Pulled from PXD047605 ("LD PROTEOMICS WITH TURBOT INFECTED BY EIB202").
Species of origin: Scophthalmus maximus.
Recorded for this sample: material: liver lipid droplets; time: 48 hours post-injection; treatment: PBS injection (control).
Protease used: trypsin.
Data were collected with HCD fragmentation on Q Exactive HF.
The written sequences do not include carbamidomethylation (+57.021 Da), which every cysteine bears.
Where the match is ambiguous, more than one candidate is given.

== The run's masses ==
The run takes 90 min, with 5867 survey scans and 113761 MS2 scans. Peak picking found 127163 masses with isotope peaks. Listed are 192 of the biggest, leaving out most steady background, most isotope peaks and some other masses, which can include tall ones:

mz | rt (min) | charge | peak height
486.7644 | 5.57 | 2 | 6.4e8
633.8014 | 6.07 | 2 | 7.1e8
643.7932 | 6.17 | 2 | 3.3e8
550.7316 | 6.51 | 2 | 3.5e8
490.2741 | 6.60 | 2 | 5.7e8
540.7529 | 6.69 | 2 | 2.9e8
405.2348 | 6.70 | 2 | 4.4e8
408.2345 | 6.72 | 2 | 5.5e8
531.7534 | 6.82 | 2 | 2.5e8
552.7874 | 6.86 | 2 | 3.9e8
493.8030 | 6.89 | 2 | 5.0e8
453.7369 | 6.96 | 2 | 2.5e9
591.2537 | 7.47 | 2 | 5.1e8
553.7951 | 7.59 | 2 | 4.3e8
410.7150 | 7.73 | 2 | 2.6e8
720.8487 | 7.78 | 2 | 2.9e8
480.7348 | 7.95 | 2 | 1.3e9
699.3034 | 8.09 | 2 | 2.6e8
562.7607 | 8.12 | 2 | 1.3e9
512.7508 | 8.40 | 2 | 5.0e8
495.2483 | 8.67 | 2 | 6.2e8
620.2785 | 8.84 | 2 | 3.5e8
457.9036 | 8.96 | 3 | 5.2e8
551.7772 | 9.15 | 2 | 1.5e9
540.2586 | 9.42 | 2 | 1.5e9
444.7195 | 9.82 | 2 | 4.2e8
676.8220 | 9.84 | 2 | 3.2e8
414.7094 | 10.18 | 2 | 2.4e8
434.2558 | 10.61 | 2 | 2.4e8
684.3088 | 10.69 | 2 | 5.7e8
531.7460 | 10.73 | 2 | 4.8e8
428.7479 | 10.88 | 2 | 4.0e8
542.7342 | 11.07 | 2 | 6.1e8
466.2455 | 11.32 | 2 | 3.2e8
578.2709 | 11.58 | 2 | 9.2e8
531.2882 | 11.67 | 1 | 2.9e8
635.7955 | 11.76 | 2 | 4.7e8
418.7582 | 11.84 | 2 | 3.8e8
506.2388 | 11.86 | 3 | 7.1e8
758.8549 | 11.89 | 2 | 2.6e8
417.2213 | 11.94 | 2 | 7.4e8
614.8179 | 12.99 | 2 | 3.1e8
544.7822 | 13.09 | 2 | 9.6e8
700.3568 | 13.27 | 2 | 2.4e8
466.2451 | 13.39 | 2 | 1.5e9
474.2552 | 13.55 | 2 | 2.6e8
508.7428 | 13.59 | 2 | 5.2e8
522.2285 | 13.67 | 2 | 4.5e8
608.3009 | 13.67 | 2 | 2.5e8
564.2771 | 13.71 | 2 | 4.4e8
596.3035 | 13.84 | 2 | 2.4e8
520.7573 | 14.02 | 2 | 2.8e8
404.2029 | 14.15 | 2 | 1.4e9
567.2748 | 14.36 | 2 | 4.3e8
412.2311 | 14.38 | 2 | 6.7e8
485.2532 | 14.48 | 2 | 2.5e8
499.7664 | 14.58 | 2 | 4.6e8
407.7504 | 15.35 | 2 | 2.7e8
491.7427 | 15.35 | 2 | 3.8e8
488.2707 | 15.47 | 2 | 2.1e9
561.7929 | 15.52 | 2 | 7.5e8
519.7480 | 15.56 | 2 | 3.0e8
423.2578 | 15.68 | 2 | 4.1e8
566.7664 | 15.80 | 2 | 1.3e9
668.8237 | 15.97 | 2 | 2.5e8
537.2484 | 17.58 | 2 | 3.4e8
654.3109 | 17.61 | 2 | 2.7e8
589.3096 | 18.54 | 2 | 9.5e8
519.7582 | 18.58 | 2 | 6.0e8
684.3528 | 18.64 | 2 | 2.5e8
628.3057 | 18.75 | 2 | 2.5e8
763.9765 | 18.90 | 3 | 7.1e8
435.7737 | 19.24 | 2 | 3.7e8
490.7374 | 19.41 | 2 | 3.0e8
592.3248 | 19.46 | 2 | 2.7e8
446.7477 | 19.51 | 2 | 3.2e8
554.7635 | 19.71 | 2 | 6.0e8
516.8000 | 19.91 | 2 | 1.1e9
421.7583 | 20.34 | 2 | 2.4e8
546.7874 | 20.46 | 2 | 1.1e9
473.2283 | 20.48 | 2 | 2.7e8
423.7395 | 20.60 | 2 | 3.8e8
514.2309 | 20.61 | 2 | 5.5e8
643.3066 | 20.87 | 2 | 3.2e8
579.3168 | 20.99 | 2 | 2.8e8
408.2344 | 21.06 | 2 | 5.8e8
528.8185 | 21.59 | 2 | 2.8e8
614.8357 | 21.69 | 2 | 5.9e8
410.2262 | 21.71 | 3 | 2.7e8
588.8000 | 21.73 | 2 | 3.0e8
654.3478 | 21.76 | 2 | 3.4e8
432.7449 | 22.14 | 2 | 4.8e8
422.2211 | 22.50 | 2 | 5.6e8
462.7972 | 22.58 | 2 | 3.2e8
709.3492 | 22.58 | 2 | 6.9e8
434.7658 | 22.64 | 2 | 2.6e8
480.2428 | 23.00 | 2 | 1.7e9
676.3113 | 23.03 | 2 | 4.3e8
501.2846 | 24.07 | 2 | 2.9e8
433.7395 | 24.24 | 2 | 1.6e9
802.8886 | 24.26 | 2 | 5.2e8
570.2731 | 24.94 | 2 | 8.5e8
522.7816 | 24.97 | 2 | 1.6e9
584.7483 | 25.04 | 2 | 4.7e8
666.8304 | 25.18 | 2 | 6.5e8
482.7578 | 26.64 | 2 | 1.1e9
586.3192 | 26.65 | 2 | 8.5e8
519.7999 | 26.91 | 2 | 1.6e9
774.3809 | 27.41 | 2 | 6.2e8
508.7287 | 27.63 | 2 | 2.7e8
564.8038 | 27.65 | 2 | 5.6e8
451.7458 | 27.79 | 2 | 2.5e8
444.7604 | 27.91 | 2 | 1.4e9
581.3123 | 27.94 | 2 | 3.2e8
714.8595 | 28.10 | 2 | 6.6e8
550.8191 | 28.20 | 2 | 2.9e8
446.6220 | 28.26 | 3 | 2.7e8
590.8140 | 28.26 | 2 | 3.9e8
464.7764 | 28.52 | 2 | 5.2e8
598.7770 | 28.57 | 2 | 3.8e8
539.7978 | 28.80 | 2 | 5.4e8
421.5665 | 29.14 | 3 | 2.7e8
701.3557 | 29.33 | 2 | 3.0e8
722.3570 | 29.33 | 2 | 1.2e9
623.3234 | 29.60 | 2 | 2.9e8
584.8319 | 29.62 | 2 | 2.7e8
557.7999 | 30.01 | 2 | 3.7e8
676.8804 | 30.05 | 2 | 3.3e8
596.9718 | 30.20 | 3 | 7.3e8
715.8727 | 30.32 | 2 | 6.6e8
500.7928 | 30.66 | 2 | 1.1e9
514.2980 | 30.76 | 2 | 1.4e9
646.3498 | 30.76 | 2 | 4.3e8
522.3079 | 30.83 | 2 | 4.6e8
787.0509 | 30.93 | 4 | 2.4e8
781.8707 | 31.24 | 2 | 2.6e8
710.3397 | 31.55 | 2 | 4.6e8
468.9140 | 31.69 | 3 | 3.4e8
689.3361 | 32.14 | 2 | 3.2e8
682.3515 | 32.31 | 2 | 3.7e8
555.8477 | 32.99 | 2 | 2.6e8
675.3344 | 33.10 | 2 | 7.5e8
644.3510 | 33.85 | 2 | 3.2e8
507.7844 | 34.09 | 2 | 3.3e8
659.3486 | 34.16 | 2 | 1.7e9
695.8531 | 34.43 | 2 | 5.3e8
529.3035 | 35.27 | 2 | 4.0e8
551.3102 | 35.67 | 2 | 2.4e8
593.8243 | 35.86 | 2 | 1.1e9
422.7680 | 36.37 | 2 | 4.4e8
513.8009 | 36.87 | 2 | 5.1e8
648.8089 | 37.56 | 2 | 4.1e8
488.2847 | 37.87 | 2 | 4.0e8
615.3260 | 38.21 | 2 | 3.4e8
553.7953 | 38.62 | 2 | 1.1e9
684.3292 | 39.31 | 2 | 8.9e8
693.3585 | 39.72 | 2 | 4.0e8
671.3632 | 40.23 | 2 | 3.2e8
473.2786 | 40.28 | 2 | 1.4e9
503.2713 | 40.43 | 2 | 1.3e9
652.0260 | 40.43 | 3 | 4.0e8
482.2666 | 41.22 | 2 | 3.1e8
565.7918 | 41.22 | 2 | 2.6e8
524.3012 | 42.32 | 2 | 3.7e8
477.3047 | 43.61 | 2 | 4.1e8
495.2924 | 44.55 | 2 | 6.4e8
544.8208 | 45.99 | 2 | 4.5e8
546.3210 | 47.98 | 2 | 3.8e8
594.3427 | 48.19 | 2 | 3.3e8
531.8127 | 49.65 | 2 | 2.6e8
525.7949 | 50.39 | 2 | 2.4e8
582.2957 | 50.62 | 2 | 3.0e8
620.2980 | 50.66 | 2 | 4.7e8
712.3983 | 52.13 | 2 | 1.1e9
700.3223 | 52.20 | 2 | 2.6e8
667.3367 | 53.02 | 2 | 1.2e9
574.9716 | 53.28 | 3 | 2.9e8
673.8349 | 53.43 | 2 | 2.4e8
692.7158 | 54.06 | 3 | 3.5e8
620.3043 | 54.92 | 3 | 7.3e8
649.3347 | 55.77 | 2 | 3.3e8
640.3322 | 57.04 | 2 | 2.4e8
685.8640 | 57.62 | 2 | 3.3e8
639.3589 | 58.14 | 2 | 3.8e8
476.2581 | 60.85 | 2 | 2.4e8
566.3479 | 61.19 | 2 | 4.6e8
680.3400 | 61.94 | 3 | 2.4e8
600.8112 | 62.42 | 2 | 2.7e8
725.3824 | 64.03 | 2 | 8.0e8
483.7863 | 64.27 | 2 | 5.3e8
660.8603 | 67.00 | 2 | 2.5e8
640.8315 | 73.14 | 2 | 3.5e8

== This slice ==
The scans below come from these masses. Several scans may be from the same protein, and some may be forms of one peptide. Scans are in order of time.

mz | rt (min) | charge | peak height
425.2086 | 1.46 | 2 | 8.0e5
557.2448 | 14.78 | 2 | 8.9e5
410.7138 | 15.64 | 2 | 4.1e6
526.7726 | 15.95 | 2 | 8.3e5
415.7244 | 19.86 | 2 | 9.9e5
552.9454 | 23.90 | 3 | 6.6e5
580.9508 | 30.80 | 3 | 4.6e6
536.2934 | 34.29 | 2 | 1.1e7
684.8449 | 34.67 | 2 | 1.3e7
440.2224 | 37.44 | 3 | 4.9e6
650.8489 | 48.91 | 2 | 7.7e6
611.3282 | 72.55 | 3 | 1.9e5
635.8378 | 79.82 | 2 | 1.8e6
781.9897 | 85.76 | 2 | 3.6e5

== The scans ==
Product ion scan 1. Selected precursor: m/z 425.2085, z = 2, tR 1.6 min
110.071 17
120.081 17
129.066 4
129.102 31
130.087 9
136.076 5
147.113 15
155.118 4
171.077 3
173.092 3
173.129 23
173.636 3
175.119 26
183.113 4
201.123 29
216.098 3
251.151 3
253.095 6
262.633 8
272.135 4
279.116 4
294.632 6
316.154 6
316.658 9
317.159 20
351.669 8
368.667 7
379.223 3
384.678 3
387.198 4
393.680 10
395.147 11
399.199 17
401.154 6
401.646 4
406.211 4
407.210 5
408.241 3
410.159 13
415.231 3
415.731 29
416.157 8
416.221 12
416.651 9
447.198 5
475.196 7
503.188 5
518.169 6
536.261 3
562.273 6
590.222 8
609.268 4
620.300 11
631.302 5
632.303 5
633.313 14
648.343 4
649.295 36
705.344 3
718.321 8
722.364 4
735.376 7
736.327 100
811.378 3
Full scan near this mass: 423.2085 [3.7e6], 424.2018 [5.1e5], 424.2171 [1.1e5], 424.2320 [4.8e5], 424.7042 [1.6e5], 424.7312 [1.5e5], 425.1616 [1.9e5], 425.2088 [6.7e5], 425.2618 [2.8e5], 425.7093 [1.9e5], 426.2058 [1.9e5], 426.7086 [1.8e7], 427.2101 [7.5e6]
Marked peaks:
y1 +K: 147.113
y3 +HD: 399.199
y5 +SY: 649.295
y6 +S: 736.327
y6(2+): 368.667
b2 +IS: 201.123
y1-H2O: 129.102
y1-NH3: 130.087
y6-H2O: 718.321
b2-H2O: 183.113
a2: 173.129
internal-HD: 253.095
internal-YHD: 416.157
internal-SSYH: 475.196
internal-SYHD: 503.188
H immonium: 110.071
Y immonium: 136.076
Candidate peptides:
#1 ISSYHDK - almost certain, 98%
Protein: Protein Z-dependent protease inhibitor isoform 3 (SMAX5B_000355, A0A2U9CIW4)

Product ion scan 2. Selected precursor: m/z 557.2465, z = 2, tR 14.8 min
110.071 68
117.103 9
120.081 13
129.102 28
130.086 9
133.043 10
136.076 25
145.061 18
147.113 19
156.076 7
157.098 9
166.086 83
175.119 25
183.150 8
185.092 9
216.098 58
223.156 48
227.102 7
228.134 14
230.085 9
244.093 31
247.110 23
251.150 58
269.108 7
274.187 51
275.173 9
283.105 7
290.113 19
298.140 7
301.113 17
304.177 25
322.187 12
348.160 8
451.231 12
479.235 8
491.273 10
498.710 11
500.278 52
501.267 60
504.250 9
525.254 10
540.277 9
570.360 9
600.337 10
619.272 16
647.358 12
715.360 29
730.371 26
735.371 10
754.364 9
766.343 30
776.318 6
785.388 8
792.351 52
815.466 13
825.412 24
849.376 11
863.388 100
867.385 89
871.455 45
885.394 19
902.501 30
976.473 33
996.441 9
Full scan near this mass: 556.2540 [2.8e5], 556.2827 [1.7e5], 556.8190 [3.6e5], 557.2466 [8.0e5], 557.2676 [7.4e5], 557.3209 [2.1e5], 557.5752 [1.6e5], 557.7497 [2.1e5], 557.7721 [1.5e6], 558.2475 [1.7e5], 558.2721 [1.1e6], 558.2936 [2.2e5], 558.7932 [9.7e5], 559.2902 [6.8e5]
Marked peaks:
y1 +R: 175.119
y2 +V: 274.187
y4 +DD: 504.250
y5 +D: 619.272
y6 +F: 766.343
y7 +T: 867.385
b2 +VM(+15.99): 247.110
b3 +T: 348.160
y7-H2O: 849.376
y8-H2O(2+): 498.710
F immonium: 120.081
Candidate peptides:
#1 VM(+15.99)TFDDDVR - almost certain, 99%
Protein: Putative armadillo repeat-containing protein 6 isoform 3 (armc6, A0A2U9BKX7)

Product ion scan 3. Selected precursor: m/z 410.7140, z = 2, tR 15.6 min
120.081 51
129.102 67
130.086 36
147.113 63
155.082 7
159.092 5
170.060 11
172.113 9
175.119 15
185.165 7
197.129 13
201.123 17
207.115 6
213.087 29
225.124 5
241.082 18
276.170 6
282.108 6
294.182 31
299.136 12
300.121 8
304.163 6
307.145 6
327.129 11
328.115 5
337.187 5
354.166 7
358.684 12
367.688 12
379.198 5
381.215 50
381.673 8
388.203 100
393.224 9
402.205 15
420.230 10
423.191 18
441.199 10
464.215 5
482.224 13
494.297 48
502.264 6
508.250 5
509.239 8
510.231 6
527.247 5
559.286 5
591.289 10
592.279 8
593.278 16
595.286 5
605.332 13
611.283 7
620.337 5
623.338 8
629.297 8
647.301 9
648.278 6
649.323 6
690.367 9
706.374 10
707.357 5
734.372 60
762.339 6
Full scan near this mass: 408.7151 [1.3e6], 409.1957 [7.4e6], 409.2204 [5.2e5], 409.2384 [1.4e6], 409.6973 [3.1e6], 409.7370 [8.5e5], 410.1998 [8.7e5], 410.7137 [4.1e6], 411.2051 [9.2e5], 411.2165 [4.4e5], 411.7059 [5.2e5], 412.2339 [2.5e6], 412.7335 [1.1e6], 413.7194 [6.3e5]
Marked peaks:
y1 +K: 147.113
y2 +F: 294.182
y3 +S: 381.215
y4 +I: 494.297
b2 +(-17.03)-QT: 213.087
b3 +N: 327.129
b5 +IS: 527.247
y1-H2O: 129.102
y1-NH3: 130.086
y2-H2O: 276.170
b4-NH3: 423.191
b5-H2O: 509.239
a3: 299.136
parent-NH3(2+): 402.205
F immonium: 120.081
Candidate peptides:
#1 (-17.03)-QTNISFK - almost certain, 99%
Protein: Ras-related protein Rab-7a (F2P81_013009, A0A6A4SW10)

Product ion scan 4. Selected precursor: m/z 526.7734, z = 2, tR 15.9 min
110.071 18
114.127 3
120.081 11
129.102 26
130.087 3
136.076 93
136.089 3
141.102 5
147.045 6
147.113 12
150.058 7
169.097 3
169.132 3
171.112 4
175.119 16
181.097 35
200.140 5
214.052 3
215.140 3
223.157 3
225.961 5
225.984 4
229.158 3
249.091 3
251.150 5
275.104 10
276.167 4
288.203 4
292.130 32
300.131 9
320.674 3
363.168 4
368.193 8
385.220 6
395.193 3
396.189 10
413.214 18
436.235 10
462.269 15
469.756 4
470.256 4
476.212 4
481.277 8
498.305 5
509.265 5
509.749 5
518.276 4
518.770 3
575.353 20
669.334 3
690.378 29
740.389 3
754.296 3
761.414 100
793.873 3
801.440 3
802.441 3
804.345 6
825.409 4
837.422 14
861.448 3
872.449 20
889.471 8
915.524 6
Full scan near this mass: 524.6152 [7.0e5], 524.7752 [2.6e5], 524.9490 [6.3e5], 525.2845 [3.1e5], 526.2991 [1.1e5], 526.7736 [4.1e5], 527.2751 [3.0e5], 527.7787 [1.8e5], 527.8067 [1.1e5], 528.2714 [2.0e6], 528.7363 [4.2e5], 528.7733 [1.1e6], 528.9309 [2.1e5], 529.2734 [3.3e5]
Marked peaks:
y1 +R: 175.119
y2 +T: 276.167
y4 +SV: 462.269
y5 +L: 575.353
y6 +D: 690.378
y7 +A: 761.414
y8 +Q: 889.471
b2 +YQ: 292.130
b3 +A: 363.168
y8-NH3: 872.449
y8-H2O(2+): 436.235
b2-NH3: 275.104
Y immonium: 136.076
Candidate peptides:
#1 YQADLSVTR - almost certain, 99%
Protein: Putative armadillo repeat-containing protein 6 isoform 3 (armc6, A0A2U9BKX7)

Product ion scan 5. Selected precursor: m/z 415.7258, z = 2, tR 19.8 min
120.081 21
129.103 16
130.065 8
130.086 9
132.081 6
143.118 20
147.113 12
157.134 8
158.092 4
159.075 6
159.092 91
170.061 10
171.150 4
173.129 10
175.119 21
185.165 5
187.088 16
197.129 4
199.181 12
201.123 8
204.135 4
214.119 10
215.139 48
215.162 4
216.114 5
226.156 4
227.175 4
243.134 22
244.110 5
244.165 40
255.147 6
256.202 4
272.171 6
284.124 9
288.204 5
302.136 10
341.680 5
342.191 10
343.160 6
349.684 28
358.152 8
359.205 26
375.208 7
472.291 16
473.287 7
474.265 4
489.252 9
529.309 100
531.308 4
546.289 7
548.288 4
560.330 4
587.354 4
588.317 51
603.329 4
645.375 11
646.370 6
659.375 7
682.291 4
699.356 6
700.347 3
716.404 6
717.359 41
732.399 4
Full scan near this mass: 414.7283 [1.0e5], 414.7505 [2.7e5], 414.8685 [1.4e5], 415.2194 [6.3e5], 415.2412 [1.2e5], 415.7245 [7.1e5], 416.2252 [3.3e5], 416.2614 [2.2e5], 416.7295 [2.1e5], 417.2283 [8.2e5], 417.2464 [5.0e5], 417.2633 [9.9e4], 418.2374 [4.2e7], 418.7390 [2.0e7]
Marked peaks:
y1 +K: 147.113
y2 +P: 244.165
y3 +M: 375.208
y4 +N: 489.252
y5 +V: 588.317
y6 +E: 717.359
b2 +LE: 243.134
y1-H2O: 129.103
y1-NH3: 130.086
y2-H2O: 226.156
y6-H2O: 699.356
a2: 215.139
internal-EVN: 343.160
Candidate peptides:
#1 LEVNMPK - almost certain, 99%
Protein: Protein Z-dependent protease inhibitor isoform 3 (SMAX5B_000355, A0A2U9CIW4)

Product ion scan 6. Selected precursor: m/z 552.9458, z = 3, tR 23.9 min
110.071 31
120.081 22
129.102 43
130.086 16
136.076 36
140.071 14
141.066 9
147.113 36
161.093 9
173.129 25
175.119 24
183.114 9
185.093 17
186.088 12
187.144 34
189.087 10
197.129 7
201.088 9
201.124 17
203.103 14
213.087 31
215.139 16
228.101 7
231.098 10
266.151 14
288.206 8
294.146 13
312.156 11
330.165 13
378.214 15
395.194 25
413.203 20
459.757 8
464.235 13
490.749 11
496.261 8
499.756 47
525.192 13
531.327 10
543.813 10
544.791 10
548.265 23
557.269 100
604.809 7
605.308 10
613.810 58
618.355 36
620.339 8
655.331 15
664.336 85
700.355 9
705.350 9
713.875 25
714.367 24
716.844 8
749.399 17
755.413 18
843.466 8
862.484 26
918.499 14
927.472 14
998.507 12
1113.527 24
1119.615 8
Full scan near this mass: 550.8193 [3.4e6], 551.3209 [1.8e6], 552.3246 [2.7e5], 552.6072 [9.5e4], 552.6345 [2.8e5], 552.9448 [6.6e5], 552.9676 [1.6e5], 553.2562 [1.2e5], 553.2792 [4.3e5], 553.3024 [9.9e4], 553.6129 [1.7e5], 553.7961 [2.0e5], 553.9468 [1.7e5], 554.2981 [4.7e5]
Marked peaks:
y1 +R: 175.119
y5: 531.327
y6 +S: 618.355
y7 +H: 755.413
y7(2+): 378.214
y9 +GD: 927.472
y9(2+): 464.235
y10 +A: 998.507
y10(2+): 499.756
y11 +D: 1113.527
y11(2+): 557.269
y12(2+) +L: 613.810
y13(2+) +T: 664.336
y14(2+) +V: 713.875
b2 +ET: 231.098
b3 +V: 330.165
y10-H2O(2+): 490.749
y11-H2O(2+): 548.265
y12-H2O(2+): 604.809
y12-NH3(2+): 605.308
y13-H2O(2+): 655.331
y14-NH3(2+): 705.350
b2-H2O: 213.087
b3-H2O: 312.156
b4-H2O: 413.203
a2: 203.103
internal-TV-CO: 173.129
internal-TV-H2O: 183.114
internal-TL-CO: 187.144
internal-TL-H2O: 197.129
internal-TV: 201.124
internal-TL: 215.139
H immonium: 110.071
Candidate peptides:
#1 ETVTLDAGDHSLSGVR - almost certain, 99%
Protein: Serine/threonine-protein kinase (SMAX5B_000006, A0A2U9CV24)

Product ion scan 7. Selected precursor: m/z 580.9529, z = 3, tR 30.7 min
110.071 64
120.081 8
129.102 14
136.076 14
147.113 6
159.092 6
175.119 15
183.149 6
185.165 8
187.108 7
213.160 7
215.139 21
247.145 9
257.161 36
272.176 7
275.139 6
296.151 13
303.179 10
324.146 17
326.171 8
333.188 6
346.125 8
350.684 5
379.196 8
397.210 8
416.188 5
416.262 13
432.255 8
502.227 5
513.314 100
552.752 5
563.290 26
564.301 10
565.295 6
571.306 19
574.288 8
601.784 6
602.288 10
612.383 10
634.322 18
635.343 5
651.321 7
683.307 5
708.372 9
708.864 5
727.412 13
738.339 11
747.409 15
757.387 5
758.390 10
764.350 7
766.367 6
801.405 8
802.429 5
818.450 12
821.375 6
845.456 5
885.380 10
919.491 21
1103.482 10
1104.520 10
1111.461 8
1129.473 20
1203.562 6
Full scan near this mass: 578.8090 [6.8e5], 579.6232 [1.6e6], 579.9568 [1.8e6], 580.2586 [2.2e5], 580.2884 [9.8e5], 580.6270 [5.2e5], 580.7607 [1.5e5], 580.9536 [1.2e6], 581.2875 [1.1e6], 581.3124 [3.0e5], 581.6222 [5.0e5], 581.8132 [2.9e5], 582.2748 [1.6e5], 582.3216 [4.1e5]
Marked peaks:
y1 +R: 175.119
y3 +GA: 303.179
y4 +L: 416.262
y5 +P: 513.314
y5(2+): 257.161
y6 +V: 612.383
y7 +D: 727.412
b5: 683.307
b9: 1129.473
b4-H2O: 502.227
b9-H2O: 1111.461
internal-TED: 346.125
F immonium: 120.081
Y immonium: 136.076
Candidate peptides:
#1 EDKFYTTEDVPLGAR - almost certain, 99%
Protein: Protein Z-dependent protease inhibitor isoform 3 (SMAX5B_000355, A0A2U9CIW4)
Probable co-eluting peptide: EITALAPSTMK/2 at m/z 581.31, with y1 147.113, y5 563.290, y6 634.322, y7 747.409, y8 818.450, y9 919.491

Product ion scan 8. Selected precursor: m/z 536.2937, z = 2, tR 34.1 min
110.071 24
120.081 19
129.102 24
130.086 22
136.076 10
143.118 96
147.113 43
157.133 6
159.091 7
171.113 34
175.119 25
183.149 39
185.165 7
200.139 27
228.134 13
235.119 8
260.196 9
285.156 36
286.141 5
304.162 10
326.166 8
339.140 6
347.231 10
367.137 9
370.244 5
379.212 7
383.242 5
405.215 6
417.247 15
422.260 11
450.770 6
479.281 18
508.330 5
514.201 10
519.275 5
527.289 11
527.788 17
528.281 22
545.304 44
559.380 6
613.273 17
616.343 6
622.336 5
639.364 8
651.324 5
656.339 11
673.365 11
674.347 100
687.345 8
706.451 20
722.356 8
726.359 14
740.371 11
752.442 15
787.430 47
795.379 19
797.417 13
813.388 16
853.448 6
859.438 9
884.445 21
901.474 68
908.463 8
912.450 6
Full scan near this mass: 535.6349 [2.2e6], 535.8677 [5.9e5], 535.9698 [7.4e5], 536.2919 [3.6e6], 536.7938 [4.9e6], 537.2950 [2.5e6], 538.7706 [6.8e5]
Marked peaks:
y1 +R: 175.119
y2 +E: 304.162
y3 +L: 417.247
y4 +Q: 545.304
y5 +E: 674.347
y6 +L: 787.430
y7 +N: 901.474
b2 +GL: 171.113
b3 +N: 285.156
y4-NH3: 528.281
y5-H2O: 656.339
y7-NH3: 884.445
a2: 143.118
internal-LN-CO: 200.139
internal-LN: 228.134
Candidate peptides:
#1 GLNLEQLER - almost certain, 99%
Protein: Protein Z-dependent protease inhibitor isoform 3 (SMAX5B_000355, A0A2U9CIW4)

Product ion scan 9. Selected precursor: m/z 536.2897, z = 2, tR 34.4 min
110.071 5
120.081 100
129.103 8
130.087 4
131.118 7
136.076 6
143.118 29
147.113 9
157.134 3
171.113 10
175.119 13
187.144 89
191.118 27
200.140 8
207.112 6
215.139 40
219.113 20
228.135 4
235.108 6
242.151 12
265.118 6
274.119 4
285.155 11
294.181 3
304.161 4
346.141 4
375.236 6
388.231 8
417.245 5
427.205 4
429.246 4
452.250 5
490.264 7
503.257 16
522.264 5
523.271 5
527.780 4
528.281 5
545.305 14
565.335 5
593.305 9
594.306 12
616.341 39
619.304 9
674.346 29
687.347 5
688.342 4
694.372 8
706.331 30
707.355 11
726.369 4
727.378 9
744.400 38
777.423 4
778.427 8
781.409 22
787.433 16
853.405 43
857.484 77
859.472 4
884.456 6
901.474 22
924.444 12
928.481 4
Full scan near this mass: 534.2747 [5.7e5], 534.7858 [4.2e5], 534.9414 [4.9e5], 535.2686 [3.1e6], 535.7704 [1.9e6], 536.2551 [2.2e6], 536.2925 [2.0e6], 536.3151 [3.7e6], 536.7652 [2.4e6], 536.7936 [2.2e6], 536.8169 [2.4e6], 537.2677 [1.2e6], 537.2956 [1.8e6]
The same precursor as scan 8 and at about the same time. The peaks in common include that scan's b3, y1, y2, y3, y4, y5, y6 and y7.
Marked peaks:
y1 +R: 175.119
y2 +E: 304.161
y3 +L: 417.245
y4 +Q: 545.305
y5 +E: 674.346
y6 +L: 787.433
y7 +N: 901.474
b2 +GL: 171.113
b3 +N: 285.155
y4-NH3: 528.281
a2: 143.118
parent-NH3(2+): 527.780
Candidate peptides:
#1 GLNLEQLER - highly likely, 90%
Protein: Protein Z-dependent protease inhibitor isoform 3 (SMAX5B_000355, A0A2U9CIW4)
Probable co-eluting peptide: TILQLDNVR/2 at m/z 536.31, with b2 215.139, y3 388.231, y4 503.257, y5 616.341, y6 744.400, y7 857.484

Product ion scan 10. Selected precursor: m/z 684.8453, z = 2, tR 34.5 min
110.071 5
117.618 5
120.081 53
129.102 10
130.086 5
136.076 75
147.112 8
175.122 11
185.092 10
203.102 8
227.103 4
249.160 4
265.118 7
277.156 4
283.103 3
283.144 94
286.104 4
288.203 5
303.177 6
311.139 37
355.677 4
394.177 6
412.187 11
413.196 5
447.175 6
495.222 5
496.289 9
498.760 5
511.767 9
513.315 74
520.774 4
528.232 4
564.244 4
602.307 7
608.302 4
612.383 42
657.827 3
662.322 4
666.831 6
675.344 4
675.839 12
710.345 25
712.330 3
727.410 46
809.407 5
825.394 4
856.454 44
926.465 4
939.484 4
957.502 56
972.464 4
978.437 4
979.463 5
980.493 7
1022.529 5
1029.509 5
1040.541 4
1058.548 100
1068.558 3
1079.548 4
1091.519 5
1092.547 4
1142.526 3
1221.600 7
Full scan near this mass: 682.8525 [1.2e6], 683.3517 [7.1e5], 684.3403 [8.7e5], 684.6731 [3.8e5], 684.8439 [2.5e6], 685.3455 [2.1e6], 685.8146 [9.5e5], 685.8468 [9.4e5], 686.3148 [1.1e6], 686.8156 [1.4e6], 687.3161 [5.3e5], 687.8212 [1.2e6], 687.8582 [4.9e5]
Against scan 7, this peptide measures about 372.16 Da lighter. Recurring here: that scan's y3, y5, y6 and y7. Shifted by that mass: scan 7's b5 to 311.139 (b2 here).
Marked peaks:
y3 +GAR: 303.177
y5 +PL: 513.315
y6 +V: 612.383
y7 +D: 727.410
y8 +E: 856.454
y9 +T: 957.502
y10 +T: 1058.548
b2 +FY: 311.139
b3 +T: 412.187
y5-NH3: 496.289
y9-H2O: 939.484
y10-H2O: 1040.541
y10-H2O(2+): 520.774
y11-H2O(2+): 602.307
b3-H2O: 394.177
b4-H2O: 495.222
a2: 283.144
parent-H2O(2+): 675.839
internal-TT-H2O: 185.092
internal-TT: 203.102
internal-YT: 265.118
internal-TTED: 447.175
F immonium: 120.081
Y immonium: 136.076
Candidate peptides:
#1 FYTTEDVPLGAR - almost certain, 99%
Protein: Protein Z-dependent protease inhibitor isoform 3 (SMAX5B_000355, A0A2U9CIW4)
Probable co-eluting peptide: YPDAHQLFVGNVPHDVDK/3 at m/z 684.34, with y1 147.112, y6 710.345, b7 825.394, b8 972.464, y10 1079.548

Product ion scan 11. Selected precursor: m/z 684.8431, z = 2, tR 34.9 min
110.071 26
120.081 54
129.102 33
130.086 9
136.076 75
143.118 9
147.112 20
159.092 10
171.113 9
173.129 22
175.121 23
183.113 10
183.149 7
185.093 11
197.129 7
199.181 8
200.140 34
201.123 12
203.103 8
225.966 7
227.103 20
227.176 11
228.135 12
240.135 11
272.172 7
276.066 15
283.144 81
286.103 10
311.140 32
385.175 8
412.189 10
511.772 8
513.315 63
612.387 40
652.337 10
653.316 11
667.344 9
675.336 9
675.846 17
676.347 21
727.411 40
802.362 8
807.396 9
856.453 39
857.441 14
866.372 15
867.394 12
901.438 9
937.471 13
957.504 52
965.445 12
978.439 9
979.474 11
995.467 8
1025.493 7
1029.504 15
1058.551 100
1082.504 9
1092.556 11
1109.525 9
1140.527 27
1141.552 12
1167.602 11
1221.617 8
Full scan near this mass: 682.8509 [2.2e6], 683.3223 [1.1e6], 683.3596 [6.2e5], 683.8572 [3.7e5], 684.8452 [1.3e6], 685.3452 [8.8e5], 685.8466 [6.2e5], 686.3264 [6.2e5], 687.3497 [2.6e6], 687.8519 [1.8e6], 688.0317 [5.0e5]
The same precursor as scan 10 and at about the same time. Recurring here: that scan's b2, b3, y5, y6, y7, y8, y9 and y10.
Marked peaks:
y1 +R: 175.121
y5: 513.315
y6 +V: 612.387
y7 +D: 727.411
y8 +E: 856.453
y9 +T: 957.504
y10 +T: 1058.551
y11 +Y: 1221.617
b2 +FY: 311.140
b3 +T: 412.189
a2: 283.144
parent-H2O(2+): 675.846
internal-LG-CO: 143.118
internal-LG: 171.113
internal-TT-H2O: 185.093
internal-VP: 197.129
internal-TT: 203.103
F immonium: 120.081
Y immonium: 136.076
parent-H2O(2+)+i: 676.347
Candidate peptides:
#1 FYTTEDVPLGAR - almost certain, 99%
Protein: Protein Z-dependent protease inhibitor isoform 3 (SMAX5B_000355, A0A2U9CIW4)

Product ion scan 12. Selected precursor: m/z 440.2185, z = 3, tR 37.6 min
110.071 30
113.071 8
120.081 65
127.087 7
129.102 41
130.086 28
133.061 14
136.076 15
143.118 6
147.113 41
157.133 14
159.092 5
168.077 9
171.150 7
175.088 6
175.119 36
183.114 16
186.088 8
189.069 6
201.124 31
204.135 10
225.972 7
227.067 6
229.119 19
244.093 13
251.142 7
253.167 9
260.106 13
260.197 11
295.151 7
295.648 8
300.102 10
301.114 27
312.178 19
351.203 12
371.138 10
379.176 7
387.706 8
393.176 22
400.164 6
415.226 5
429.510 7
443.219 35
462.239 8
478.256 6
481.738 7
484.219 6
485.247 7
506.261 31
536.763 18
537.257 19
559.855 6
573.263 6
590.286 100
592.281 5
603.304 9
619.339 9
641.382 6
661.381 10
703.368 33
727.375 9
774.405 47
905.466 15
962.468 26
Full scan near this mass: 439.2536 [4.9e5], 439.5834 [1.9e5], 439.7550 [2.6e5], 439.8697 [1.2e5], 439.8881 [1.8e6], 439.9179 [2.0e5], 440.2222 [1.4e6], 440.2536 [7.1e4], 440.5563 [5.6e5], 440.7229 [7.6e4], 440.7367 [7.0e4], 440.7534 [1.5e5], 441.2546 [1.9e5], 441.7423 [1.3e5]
Marked peaks:
y1 +R: 175.119
y2 +H: 312.178
y3 +M: 443.219
y4 +F: 590.286
y4(2+): 295.648
y5 +I: 703.368
y6 +A: 774.405
y6(2+): 387.706
y8 +GM: 962.468
y8(2+): 481.738
b2 +LD: 229.119
y2-NH3: 295.151
y4-NH3: 573.263
y9-NH3(2+): 537.257
a2: 201.124
internal-QG: 186.088
internal-GM: 189.069
internal-DQ: 244.093
internal-GMA: 260.106
internal-DQG: 301.114
H immonium: 110.071
F immonium: 120.081
Candidate peptides:
#1 LDQGMAIFMHR - almost certain, 99%
Protein: Protein Z-dependent protease inhibitor isoform 3 (SMAX5B_000355, A0A2U9CIW4)

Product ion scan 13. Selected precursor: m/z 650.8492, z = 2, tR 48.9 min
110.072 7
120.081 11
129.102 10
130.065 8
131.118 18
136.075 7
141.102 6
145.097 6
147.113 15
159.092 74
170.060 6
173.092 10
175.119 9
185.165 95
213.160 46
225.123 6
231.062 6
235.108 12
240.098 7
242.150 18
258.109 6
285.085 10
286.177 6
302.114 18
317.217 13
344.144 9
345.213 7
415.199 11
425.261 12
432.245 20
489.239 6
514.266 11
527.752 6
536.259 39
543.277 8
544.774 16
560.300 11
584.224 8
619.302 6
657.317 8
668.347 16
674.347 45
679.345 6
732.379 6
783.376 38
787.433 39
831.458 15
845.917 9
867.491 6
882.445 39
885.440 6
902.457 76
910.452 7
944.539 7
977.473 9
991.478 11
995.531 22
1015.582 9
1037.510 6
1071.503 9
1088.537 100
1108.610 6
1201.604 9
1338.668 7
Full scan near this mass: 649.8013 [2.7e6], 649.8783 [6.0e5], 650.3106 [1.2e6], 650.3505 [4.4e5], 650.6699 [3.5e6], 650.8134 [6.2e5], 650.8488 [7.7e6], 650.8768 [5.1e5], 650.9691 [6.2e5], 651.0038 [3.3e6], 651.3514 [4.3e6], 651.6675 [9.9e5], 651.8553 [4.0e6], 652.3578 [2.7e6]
Marked peaks: nothing assigned
Candidate peptides: none found
Several fragments fit a peptide of similar m/z: LQQELDDLLVDQDHLR/3 at m/z 650.67, with y1 175.119, b2 242.150, y3 425.261, y5 668.347, y6 783.376, y7 882.445, y8 995.531, y9 1108.610, y11 1338.668

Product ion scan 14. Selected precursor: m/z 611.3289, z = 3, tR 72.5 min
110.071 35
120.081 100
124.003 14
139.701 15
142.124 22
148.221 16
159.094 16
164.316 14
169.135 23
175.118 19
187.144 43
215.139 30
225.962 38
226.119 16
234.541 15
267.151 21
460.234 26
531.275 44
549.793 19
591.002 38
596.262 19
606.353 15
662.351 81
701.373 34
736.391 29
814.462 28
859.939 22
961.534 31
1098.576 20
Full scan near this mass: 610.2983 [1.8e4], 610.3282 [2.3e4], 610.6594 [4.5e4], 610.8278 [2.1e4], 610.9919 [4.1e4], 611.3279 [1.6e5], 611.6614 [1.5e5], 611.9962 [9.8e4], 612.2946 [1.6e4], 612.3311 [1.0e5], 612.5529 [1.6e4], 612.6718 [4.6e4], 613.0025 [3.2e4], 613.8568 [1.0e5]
Marked peaks:
y1 +R: 175.118
y4 +GMP: 460.234
y5 +A: 531.275
y7 +GL: 701.373
y8 +L: 814.462
y9 +F: 961.534
y10 +H: 1098.576
y10(2+): 549.793
y12(2+) +PQ: 662.351
y15(2+) +TFF: 859.939
b2 +LT: 215.139
a2: 187.144
internal-PQ: 226.119
H immonium: 110.071
F immonium: 120.081
Candidate peptides:
#1 LTFFPQHFLGLAGMPR - almost certain, 99%
Protein: Cytochrome c oxidase subunit 1 (COI, C7S7A8)

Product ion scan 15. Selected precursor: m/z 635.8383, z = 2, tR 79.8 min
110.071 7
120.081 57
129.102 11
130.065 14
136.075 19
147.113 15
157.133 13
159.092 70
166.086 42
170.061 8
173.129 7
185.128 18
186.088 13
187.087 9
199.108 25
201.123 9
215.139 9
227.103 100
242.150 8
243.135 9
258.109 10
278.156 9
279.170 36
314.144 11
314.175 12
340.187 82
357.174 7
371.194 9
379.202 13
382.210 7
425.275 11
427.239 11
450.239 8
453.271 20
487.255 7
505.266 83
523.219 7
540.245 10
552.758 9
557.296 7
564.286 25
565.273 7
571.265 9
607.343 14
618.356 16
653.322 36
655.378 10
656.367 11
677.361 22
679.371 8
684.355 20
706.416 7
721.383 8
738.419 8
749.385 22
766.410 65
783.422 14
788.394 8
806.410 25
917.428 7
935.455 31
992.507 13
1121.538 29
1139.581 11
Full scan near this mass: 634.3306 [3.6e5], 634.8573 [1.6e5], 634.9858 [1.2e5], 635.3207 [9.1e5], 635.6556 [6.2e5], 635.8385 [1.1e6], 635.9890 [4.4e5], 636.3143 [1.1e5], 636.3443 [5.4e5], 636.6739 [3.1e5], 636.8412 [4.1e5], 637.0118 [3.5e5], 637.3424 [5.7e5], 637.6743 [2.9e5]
Marked peaks:
y1 +F: 166.086
y2 +L: 279.170
y4 +PE: 505.266
y5 +I: 618.356
b2 +AN: 186.088
b3 +Q: 314.144
b5 +PE: 540.245
b6 +L: 653.322
b7 +I: 766.410
b9 +PE: 992.507
y4-H2O: 487.255
b5-NH3: 523.219
b7-NH3: 749.385
a7: 738.419
internal-PEL: 340.187
internal-PELI: 453.271
internal-PELIPE: 679.371
F immonium: 120.081
Candidate peptides:
#1 ANQPELIPELF - almost certain, 99%
Protein: Protein Z-dependent protease inhibitor isoform 3 (SMAX5B_000355, A0A2U9CIW4)

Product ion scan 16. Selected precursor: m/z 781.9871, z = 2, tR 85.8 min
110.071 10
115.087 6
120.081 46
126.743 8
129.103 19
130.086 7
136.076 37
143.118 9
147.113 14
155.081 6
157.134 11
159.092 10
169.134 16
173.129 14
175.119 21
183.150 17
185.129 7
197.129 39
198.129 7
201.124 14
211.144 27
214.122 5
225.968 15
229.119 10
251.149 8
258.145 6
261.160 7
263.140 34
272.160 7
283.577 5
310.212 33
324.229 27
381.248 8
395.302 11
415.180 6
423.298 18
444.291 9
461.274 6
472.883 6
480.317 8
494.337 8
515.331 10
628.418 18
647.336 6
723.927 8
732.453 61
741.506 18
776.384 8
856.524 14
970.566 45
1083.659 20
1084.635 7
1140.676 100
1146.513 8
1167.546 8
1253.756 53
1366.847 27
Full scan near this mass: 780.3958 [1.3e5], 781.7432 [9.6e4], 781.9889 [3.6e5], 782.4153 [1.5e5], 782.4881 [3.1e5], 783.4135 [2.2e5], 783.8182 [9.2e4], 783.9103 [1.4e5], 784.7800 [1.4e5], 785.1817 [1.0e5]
Marked peaks:
y1 +R: 175.119
y4 +GVL: 444.291
y5 +A: 515.331
y6 +I: 628.418
y7 +I: 741.506
y8 +D: 856.524
y9 +N: 970.566
y10 +L: 1083.659
y11 +G: 1140.676
y12 +L: 1253.756
y13 +L: 1366.847
y14(2+) +P: 732.453
b2 +VP: 197.129
b3 +L: 310.212
b4 +L: 423.298
b5 +G: 480.317
y14-NH3(2+): 723.927
a2: 169.134
a4: 395.302
internal-IA-CO: 157.134
internal-PL-CO: 183.150
internal-IA: 185.129
internal-DI-CO: 201.124
internal-PL: 211.144
internal-DI: 229.119
internal-PLL: 324.229
internal-PLLG: 381.248
internal-PLLGL: 494.337
Candidate peptides:
#1 VPLLGLNDIIAGVLR - almost certain, 99%
Protein: Putative focadhesin isoform 2 (SMAX5B_016661, A0A2U9AVK6)

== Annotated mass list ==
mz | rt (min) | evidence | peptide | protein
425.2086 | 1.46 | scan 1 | ISSYHDK | Protein Z-dependent protease inhibitor isoform 3 (A0A2U9CIW4)
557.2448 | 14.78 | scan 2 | VM(+15.99)TFDDDVR | armc6
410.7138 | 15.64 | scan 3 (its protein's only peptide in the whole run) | (-17.03)-QTNISFK | Ras-related protein Rab-7a (A0A6A4SW10) (rests on one peptide)
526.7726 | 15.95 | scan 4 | YQADLSVTR | armc6
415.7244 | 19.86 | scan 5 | LEVNMPK | Protein Z-dependent protease inhibitor isoform 3 (A0A2U9CIW4)
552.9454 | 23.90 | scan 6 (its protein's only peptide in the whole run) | ETVTLDAGDHSLSGVR | Serine/threonine-protein kinase (A0A2U9CV24) (rests on one peptide)
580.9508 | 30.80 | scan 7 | EDKFYTTEDVPLGAR | Protein Z-dependent protease inhibitor isoform 3 (A0A2U9CIW4)
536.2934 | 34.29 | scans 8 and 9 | GLNLEQLER | Protein Z-dependent protease inhibitor isoform 3 (A0A2U9CIW4)
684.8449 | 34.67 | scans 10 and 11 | FYTTEDVPLGAR | Protein Z-dependent protease inhibitor isoform 3 (A0A2U9CIW4)
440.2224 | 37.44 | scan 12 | LDQGMAIFMHR | Protein Z-dependent protease inhibitor isoform 3 (A0A2U9CIW4)
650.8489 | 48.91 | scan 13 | no label | -
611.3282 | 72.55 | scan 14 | LTFFPQHFLGLAGMPR | COI
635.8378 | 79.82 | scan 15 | ANQPELIPELF | Protein Z-dependent protease inhibitor isoform 3 (A0A2U9CIW4)
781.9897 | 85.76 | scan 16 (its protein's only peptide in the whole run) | VPLLGLNDIIAGVLR | Putative focadhesin isoform 2 (A0A2U9AVK6) (rests on one peptide)

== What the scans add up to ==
- Scans 1, 5, 7, 8, 9, 10, 11, 12 and 15: 7 peptides of Protein Z-dependent protease inhibitor isoform 3 (SMAX5B_000355, A0A2U9CIW4). These scans cover residues 65-71, 102-121, 136-146, 248-262 and 309-315 of its 419 residues.
- Scans 2 and 4: 2 peptides of Putative armadillo repeat-containing protein 6 isoform 3 (armc6, A0A2U9BKX7). These scans cover residues 163-171 and 223-231 of its 468 residues.